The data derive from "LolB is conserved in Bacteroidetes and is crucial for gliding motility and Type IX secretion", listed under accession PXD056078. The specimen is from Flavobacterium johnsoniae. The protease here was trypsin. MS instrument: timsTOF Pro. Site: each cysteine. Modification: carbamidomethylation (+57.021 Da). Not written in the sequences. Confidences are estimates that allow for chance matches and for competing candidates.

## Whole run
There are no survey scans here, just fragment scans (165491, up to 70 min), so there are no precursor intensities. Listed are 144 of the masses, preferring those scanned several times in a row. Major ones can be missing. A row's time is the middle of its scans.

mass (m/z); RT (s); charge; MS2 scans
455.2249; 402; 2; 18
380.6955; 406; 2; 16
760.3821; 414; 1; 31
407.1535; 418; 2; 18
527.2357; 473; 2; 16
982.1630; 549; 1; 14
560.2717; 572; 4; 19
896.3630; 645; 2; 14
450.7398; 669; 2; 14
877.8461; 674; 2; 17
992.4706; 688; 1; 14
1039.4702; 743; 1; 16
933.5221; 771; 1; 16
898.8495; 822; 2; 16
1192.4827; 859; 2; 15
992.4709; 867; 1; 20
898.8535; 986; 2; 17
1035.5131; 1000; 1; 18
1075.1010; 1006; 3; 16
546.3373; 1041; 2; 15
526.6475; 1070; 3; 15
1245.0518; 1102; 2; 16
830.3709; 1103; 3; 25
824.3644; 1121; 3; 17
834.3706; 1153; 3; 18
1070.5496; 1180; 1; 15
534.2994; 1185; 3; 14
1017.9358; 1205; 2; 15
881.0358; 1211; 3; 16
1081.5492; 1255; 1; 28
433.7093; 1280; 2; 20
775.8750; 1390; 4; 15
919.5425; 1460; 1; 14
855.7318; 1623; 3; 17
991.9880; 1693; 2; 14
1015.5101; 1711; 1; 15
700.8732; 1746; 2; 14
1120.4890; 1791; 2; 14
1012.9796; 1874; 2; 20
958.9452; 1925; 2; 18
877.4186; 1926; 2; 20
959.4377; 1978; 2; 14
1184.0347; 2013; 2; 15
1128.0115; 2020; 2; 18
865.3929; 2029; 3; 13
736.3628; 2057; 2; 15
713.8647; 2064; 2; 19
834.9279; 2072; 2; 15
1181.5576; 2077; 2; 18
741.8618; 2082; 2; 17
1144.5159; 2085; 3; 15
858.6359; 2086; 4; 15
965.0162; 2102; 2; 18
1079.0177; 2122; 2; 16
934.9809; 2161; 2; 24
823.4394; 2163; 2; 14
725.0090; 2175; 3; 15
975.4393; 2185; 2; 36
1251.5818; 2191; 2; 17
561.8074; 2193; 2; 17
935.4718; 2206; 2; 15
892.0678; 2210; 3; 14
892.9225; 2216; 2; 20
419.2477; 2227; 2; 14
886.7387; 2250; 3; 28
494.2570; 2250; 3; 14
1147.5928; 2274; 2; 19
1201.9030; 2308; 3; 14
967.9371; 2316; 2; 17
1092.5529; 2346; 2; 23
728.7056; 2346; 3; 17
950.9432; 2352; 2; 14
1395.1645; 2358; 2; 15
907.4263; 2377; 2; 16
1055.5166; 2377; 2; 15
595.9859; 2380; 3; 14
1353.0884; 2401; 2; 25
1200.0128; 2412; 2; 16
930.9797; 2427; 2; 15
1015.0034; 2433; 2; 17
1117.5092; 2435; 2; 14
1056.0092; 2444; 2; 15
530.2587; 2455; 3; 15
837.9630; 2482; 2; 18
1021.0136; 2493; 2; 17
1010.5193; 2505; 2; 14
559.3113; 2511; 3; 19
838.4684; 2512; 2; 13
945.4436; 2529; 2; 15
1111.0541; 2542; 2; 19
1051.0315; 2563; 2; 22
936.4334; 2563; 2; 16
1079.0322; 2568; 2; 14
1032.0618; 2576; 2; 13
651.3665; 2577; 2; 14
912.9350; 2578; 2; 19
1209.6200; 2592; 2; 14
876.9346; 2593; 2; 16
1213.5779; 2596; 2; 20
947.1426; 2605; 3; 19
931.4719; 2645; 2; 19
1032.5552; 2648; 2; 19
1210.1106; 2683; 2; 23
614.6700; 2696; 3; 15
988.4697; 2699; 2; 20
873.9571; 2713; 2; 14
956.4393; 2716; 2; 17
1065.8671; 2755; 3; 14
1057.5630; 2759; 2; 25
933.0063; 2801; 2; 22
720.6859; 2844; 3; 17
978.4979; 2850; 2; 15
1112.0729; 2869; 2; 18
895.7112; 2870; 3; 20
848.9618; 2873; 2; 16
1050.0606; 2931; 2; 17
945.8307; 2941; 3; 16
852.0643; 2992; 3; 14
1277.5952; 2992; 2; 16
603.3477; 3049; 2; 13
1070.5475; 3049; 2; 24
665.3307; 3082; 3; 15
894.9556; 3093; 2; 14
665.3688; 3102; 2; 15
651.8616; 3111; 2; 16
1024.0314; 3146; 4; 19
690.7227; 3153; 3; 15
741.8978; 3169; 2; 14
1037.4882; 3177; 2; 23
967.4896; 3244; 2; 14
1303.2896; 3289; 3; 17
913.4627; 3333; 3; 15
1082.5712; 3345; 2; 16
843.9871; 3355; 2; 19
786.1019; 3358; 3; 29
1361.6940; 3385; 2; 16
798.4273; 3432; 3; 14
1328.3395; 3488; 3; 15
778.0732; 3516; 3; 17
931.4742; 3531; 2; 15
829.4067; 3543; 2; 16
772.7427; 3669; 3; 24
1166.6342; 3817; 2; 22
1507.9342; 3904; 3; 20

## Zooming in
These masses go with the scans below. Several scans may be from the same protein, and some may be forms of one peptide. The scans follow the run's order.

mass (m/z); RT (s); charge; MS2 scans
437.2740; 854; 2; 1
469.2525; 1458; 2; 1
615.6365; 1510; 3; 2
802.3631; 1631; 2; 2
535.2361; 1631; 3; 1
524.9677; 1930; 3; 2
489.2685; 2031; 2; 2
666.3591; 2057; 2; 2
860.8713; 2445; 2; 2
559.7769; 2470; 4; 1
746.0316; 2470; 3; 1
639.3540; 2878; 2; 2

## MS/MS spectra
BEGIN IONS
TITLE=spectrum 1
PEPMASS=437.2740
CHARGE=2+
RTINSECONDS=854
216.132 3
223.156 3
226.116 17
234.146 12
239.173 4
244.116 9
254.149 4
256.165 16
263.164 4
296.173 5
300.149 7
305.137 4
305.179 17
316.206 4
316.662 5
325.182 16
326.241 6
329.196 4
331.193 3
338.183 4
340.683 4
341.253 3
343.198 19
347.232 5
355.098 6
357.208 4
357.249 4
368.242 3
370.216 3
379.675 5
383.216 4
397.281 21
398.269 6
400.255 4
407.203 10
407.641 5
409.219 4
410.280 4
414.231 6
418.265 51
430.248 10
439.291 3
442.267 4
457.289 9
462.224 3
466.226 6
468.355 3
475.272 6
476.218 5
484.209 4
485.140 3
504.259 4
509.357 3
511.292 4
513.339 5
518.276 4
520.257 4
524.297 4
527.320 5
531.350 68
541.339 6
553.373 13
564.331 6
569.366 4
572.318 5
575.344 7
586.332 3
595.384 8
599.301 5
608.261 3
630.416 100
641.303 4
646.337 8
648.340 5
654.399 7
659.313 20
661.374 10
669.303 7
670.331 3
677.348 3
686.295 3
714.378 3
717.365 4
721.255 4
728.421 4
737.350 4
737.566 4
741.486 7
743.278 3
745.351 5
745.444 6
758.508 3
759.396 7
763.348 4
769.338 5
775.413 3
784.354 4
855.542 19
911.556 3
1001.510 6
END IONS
Ranked matches:
1. DKVILASK [99%]
From: Protein tas (Fjoh_0830, A5FLP8)
Identified fragments:
m/z 216.132: a_2
m/z 226.116: b_2-H2O
m/z 234.146: y_2
m/z 305.179: y_3
m/z 325.182: b_3-H2O
m/z 326.241: internal VIL
m/z 341.253: internal KVI
m/z 343.198: b_3
m/z 397.281: internal VILA
m/z 400.255: y_4-H2O
m/z 418.265: y_4
m/z 513.339: y_5-H2O
m/z 531.350: y_5
m/z 569.366: b_5
m/z 630.416: y_6
m/z 741.486: y_7-NH3
m/z 758.508: y_7

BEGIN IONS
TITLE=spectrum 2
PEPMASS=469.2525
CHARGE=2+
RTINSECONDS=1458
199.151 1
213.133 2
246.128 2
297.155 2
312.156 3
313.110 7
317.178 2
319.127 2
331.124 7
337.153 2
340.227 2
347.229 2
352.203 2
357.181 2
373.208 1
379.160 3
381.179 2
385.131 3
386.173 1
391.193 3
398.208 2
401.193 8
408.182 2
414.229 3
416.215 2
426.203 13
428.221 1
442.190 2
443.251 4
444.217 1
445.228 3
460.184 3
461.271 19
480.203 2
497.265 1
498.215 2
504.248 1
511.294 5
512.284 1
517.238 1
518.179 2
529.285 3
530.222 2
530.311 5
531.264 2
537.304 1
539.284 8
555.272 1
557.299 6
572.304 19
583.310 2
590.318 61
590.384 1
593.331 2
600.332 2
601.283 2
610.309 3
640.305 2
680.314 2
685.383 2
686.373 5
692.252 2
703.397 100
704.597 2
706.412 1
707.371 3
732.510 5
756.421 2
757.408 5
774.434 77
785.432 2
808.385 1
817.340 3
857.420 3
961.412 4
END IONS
Ranked matches:
1. YALENSLK [99%]
From: Protein tas (Fjoh_0830, A5FLP8)
Identified fragments:
m/z 331.124: internal ENS
m/z 347.229: y_3
m/z 352.203: y_6 2+
m/z 461.271: y_4
m/z 572.304: y_5-H2O
m/z 590.318: y_5
m/z 685.383: y_6-H2O
m/z 686.373: y_6-NH3
m/z 703.397: y_6
m/z 756.421: y_7-H2O
m/z 757.408: y_7-NH3
m/z 774.434: y_7

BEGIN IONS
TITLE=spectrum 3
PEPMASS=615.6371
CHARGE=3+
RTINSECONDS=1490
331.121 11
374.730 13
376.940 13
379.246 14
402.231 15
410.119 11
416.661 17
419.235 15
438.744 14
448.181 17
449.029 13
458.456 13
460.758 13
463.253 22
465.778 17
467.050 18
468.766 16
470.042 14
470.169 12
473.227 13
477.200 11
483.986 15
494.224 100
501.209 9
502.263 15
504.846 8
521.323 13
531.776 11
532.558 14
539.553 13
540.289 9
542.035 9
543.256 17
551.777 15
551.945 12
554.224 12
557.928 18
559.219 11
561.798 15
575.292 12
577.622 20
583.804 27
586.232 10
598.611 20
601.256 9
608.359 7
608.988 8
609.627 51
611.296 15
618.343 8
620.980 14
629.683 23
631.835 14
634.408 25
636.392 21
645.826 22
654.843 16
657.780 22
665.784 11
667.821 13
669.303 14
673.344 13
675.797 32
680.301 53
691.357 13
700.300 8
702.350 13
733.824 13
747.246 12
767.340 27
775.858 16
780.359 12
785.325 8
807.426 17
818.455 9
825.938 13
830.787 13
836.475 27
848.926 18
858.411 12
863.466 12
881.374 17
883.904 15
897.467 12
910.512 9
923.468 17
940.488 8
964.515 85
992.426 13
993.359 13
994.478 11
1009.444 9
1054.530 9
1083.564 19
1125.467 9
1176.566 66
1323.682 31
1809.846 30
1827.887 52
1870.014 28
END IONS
Ranked matches:
1. IKHVGVSNENSWGMMR [90%]
From: Protein tas (Fjoh_0830, A5FLP8)
Identified fragments:
m/z 379.246: b_3
m/z 477.200: y_4-NH3
m/z 494.224: y_4
m/z 554.224: y_9-NH3 2+
m/z 609.627: precursor-H2O 3+
m/z 634.408: b_6
m/z 667.821: b_12-NH3 2+
m/z 680.301: y_5
m/z 733.824: y_13 2+
m/z 767.340: y_6
m/z 818.455: b_8-NH3
m/z 881.374: y_7
m/z 964.515: b_9
m/z 992.426: y_8-H2O

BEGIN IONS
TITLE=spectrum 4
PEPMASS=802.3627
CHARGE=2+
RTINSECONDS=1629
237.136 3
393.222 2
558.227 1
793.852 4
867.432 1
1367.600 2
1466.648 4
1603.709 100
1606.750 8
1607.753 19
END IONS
Ranked matches:
1. HVGVSNENSWGMMR [60%]
2. another sequence or form [40%]
From: Protein tas (Fjoh_0830, A5FLP8), if the peptide is right
Identified fragments:
m/z 237.136: b_2
m/z 393.222: b_4
m/z 793.852: precursor-NH3 2+
m/z 1367.600: y_12
m/z 1466.648: y_13
m/z 1603.709: precursor

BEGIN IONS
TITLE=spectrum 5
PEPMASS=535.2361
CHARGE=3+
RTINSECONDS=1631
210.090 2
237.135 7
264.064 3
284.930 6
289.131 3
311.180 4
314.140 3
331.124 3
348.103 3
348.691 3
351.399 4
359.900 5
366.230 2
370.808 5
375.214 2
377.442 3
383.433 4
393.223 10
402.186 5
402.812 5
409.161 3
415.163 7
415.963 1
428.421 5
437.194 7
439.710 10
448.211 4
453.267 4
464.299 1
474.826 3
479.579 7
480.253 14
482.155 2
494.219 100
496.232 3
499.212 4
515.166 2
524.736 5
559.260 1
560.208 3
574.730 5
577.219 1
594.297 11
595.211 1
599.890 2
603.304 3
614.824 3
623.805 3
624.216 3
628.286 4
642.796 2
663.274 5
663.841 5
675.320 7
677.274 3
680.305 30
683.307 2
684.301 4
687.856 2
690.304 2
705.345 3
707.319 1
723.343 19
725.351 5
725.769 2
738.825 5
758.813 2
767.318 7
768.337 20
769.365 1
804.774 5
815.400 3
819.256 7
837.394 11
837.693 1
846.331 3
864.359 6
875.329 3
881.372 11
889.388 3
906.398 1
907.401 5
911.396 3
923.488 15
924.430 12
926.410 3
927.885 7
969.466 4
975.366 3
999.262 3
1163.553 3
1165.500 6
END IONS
Relative to scan 3, the neutral mass is about 241.20 Da lighter. The peaks in common include scan 3's y_4, y_5 and y_7.
Ranked matches:
1. HVGVSNENSWGMMR [90%]
From: Protein tas (Fjoh_0830, A5FLP8)
Identified fragments:
m/z 237.135: b_2
m/z 289.131: y_2-NH3
m/z 331.124: internal SNE
m/z 375.214: b_4-H2O
m/z 393.223: b_4
m/z 437.194: y_3
m/z 480.253: b_5
m/z 494.219: y_4
m/z 594.297: b_6
m/z 663.274: y_5-NH3
m/z 680.305: y_5
m/z 684.301: y_12 2+
m/z 705.345: b_7-H2O
m/z 723.343: b_7
m/z 767.318: y_6
m/z 837.394: b_8
m/z 864.359: y_7-NH3
m/z 881.372: y_7
m/z 906.398: b_9-H2O
m/z 907.401: b_9-NH3
m/z 924.430: b_9

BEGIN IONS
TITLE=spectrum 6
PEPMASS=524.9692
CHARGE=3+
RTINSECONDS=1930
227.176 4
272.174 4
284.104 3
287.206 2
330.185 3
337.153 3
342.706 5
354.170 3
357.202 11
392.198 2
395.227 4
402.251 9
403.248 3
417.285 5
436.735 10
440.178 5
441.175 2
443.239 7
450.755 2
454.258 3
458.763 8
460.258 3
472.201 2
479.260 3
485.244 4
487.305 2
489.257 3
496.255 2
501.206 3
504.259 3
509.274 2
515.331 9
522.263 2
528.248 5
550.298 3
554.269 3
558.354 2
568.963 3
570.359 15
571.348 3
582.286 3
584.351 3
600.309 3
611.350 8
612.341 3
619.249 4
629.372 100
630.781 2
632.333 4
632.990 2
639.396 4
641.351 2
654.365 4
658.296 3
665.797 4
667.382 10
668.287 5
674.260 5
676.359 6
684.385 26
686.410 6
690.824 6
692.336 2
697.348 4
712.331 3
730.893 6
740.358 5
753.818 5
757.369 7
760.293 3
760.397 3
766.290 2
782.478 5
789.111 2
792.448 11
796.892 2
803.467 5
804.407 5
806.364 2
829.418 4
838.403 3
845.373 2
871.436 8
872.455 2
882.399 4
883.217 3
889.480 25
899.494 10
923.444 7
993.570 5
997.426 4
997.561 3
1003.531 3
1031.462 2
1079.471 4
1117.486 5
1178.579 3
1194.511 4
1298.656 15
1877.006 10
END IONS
Ranked matches:
1. IKTVQNPYNLLNR [99%]
From: Protein tas (Fjoh_0830, A5FLP8)
Identified fragments:
m/z 342.706: b_6 2+
m/z 402.251: y_3
m/z 436.735: y_7-NH3 2+
m/z 515.331: y_4
m/z 570.359: b_5
m/z 612.341: y_5-NH3
m/z 629.372: y_5
m/z 667.382: b_6-NH3
m/z 792.448: y_6
m/z 872.455: y_7-NH3
m/z 889.480: y_7
m/z 1003.531: y_8

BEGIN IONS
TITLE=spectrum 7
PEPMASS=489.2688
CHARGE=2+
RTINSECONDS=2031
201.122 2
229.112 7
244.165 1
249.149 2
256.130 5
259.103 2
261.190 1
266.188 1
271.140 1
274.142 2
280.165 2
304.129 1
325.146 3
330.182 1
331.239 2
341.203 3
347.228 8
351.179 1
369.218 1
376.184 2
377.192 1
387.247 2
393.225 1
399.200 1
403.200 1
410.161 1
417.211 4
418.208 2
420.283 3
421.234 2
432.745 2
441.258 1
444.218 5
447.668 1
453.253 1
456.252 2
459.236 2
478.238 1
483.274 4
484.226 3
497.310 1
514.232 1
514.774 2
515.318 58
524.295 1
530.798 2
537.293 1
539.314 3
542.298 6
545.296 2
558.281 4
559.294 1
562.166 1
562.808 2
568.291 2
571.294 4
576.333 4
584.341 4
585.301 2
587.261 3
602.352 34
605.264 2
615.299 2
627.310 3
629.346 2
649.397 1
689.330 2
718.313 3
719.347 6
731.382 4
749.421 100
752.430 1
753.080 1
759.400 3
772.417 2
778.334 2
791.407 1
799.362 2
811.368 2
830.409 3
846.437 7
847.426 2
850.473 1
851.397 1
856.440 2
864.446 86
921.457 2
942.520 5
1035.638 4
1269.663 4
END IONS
Ranked matches:
1. LDFSPASIK [99%]
From: Protein tas (Fjoh_0830, A5FLP8)
Identified fragments:
m/z 201.122: a_2
m/z 256.130: internal SPA
m/z 347.228: y_3
m/z 376.184: b_3
m/z 403.200: internal FSPA
m/z 497.310: y_5-H2O
m/z 515.318: y_5
m/z 584.341: y_6-H2O
m/z 602.352: y_6
m/z 749.421: y_7
m/z 846.437: y_8-H2O
m/z 847.426: y_8-NH3
m/z 864.446: y_8

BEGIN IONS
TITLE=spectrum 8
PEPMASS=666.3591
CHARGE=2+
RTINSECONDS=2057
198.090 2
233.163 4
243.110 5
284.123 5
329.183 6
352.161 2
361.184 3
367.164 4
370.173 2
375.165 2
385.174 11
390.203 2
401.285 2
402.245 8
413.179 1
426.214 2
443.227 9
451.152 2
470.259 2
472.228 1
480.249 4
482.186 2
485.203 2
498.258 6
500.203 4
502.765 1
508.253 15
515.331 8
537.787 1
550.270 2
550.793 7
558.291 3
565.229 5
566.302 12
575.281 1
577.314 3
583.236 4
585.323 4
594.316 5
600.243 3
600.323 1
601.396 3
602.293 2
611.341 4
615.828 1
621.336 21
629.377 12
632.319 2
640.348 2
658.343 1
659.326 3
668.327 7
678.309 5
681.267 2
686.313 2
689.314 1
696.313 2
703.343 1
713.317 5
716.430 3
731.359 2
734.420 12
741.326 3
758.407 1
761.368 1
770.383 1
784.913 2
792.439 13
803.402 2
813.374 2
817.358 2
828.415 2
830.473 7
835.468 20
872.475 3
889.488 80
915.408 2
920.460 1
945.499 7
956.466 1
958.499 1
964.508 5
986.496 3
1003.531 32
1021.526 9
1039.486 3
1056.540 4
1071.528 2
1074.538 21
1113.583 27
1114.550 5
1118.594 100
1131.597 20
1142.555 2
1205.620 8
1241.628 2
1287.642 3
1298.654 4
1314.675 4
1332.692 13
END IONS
Relative to scan 6, this peptide measures about 241.18 Da lighter. Recurring here: scan 6's y_3, y_4, y_5, y_6, y_7 and y_8. Shifted by that mass: scan 6's b_5 to 329.183 (b_3 here).
Ranked matches:
1. TVQNPYNLLNR [99%]
From: Protein tas (Fjoh_0830, A5FLP8)
Identified fragments:
m/z 329.183: b_3
m/z 375.165: internal NPY
m/z 402.245: y_3
m/z 443.227: b_4
m/z 515.331: y_4
m/z 566.302: y_9 2+
m/z 615.828: y_10 2+
m/z 629.377: y_5
m/z 686.313: b_6-NH3
m/z 703.343: b_6
m/z 792.439: y_6
m/z 872.475: y_7-NH3
m/z 889.488: y_7
m/z 986.496: y_8-NH3
m/z 1003.531: y_8
m/z 1114.550: y_9-NH3
m/z 1131.597: y_9

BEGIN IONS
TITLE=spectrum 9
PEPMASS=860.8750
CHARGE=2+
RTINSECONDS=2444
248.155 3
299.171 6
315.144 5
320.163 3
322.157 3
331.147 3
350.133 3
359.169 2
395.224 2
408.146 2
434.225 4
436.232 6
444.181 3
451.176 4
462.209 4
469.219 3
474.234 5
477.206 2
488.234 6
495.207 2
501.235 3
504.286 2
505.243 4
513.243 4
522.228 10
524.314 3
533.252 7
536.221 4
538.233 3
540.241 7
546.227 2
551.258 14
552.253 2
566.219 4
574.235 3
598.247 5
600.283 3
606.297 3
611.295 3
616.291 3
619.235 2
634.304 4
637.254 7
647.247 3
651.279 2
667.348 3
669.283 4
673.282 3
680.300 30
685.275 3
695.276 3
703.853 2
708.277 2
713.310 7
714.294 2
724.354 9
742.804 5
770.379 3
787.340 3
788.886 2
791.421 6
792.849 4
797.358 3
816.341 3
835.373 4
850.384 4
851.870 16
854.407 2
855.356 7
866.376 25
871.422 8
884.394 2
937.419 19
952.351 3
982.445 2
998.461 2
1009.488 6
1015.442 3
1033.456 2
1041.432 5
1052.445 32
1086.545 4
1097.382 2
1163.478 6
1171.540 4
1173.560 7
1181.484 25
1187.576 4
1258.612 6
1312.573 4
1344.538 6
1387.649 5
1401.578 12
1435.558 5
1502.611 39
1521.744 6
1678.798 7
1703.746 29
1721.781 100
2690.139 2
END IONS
Ranked matches:
1. AFTGYEDAWEDNFR [90%]
From: Protein tas (Fjoh_0830, A5FLP8)
Identified fragments:
m/z 320.163: b_3
m/z 350.133: internal GYE
m/z 359.169: b_4-H2O
m/z 436.232: y_3
m/z 469.219: y_7 2+
m/z 522.228: b_5-H2O
m/z 533.252: y_4-H2O
m/z 540.241: b_5
m/z 551.258: y_4
m/z 651.279: b_6-H2O
m/z 669.283: b_6
m/z 680.300: y_5
m/z 742.804: y_12-H2O 2+
m/z 816.341: y_13-H2O 2+
m/z 851.870: precursor-H2O 2+
m/z 855.356: b_8
m/z 866.376: y_6
m/z 937.419: y_7
m/z 1041.432: b_9
m/z 1052.445: y_8
m/z 1163.478: y_9-H2O
m/z 1181.484: y_9
m/z 1344.538: y_10
m/z 1401.578: y_11
m/z 1502.611: y_12

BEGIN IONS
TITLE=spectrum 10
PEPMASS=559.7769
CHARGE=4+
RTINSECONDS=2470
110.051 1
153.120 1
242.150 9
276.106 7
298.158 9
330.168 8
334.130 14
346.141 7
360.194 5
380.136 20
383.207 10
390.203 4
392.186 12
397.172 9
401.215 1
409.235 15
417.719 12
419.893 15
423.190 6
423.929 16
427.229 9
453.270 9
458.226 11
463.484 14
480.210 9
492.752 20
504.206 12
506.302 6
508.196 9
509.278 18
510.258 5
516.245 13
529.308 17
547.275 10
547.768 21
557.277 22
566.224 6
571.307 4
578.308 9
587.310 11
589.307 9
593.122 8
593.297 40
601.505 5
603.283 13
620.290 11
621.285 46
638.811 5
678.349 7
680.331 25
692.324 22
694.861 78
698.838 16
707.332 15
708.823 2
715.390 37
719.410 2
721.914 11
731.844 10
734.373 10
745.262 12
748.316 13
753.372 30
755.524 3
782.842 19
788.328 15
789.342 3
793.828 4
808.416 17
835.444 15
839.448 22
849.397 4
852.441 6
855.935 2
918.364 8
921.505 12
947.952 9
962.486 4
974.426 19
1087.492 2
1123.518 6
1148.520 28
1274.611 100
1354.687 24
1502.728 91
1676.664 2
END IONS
Ranked matches:
1. LQTDYIDLYQMHWPERK [99%]
From: Protein tas (Fjoh_0830, A5FLP8)
Identified fragments:
m/z 242.150: b_2
m/z 383.207: internal PER
m/z 417.719: y_6-H2O 2+
m/z 458.226: b_4
m/z 529.308: y_4
m/z 547.275: y_8-H2O 2+
m/z 547.768: y_8-NH3 2+
m/z 593.297: a_5
m/z 603.283: b_5-H2O
m/z 621.285: b_5
m/z 715.390: y_5
m/z 734.373: b_6
m/z 808.416: y_12 2+
m/z 849.397: b_7
m/z 852.441: y_6
m/z 962.486: b_8
m/z 1274.611: y_9
m/z 1502.728: y_11

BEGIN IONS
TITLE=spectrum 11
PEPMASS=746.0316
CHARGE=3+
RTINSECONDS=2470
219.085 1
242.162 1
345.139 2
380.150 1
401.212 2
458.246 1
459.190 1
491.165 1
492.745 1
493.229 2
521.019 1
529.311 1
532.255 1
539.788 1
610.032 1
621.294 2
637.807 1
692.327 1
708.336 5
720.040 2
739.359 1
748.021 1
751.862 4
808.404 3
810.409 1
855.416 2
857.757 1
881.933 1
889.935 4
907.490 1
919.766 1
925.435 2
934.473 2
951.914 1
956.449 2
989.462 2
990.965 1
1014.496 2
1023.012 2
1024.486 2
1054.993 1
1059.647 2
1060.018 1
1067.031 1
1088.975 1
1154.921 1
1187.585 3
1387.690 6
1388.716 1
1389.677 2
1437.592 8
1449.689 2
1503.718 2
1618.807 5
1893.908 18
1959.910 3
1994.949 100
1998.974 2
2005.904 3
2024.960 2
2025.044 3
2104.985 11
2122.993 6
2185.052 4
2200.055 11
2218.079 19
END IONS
Ranked matches:
1. LQTDYIDLYQMHWPERK [99%]
From: Protein tas (Fjoh_0830, A5FLP8)
Identified fragments:
m/z 345.139: internal QTD
m/z 493.229: internal TDYI
m/z 529.311: y_4
m/z 637.807: y_9 2+
m/z 708.336: y_16 3+
m/z 751.862: y_11 2+
m/z 808.404: y_12 2+
m/z 889.935: y_13 2+
m/z 989.462: y_15-NH3 2+
m/z 1387.690: y_10
m/z 1994.949: y_15
m/z 2104.985: y_16-H2O
m/z 2122.993: y_16

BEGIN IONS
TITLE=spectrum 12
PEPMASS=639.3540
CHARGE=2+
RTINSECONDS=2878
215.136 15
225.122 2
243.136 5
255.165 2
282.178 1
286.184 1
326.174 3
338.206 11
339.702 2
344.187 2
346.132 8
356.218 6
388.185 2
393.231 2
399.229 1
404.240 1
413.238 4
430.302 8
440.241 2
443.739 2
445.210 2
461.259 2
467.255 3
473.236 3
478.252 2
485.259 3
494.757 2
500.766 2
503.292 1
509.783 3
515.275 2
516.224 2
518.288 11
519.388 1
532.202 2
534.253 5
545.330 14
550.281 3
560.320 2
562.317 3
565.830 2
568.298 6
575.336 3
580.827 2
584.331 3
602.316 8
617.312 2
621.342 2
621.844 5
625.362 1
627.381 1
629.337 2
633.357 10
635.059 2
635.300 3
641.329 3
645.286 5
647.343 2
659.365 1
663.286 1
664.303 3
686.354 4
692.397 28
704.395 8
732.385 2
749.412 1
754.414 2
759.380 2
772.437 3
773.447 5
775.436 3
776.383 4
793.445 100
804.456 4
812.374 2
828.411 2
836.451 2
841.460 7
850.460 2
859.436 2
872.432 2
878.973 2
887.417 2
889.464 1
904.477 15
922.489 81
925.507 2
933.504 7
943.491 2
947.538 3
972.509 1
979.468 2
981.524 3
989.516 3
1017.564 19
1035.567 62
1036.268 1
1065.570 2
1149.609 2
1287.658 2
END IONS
Ranked matches:
1. EILETFDGLIK [99%]
From: Protein tas (Fjoh_0830, A5FLP8)
Identified fragments:
m/z 215.136: a_2
m/z 225.122: b_2-H2O
m/z 243.136: b_2
m/z 338.206: b_3-H2O
m/z 356.218: b_3
m/z 430.302: y_4
m/z 467.255: b_4-H2O
m/z 485.259: b_4
m/z 509.783: y_9-NH3 2+
m/z 518.288: y_9 2+
m/z 545.330: y_5
m/z 565.830: y_10-H2O 2+
m/z 568.298: b_5-H2O
m/z 692.397: y_6
m/z 775.436: y_7-H2O
m/z 793.445: y_7
m/z 887.417: b_8-H2O
m/z 904.477: y_8-H2O
m/z 922.489: y_8
m/z 1017.564: y_9-H2O
m/z 1035.567: y_9

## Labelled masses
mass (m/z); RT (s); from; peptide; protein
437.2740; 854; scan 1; DKVILASK; Protein tas (A5FLP8)
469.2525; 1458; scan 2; YALENSLK; Protein tas (A5FLP8)
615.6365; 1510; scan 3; IKHVGVSNENSWGMMR; Protein tas (A5FLP8)
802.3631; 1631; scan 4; HVGVSNENSWGMMR (uncertain); Protein tas (A5FLP8), if the peptide is right
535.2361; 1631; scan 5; HVGVSNENSWGMMR; Protein tas (A5FLP8)
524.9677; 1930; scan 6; IKTVQNPYNLLNR; Protein tas (A5FLP8)
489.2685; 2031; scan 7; LDFSPASIK; Protein tas (A5FLP8)
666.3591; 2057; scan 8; TVQNPYNLLNR; Protein tas (A5FLP8)
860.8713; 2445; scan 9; AFTGYEDAWEDNFR; Protein tas (A5FLP8)
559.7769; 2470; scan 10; LQTDYIDLYQMHWPERK; Protein tas (A5FLP8)
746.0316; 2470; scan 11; LQTDYIDLYQMHWPERK; Protein tas (A5FLP8)
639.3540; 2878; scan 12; EILETFDGLIK; Protein tas (A5FLP8)

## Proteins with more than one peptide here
- Scans 1, 2, 3, 5, 6, 7, 8, 9, 10, 11 and 12: 10 peptides of Protein tas (Fjoh_0830, A5FLP8). These scans cover residues 80-87, 102-118, 120-136, 144-168, 172-187 and 200-212 of its 345 residues. Scan 4 may belong here too.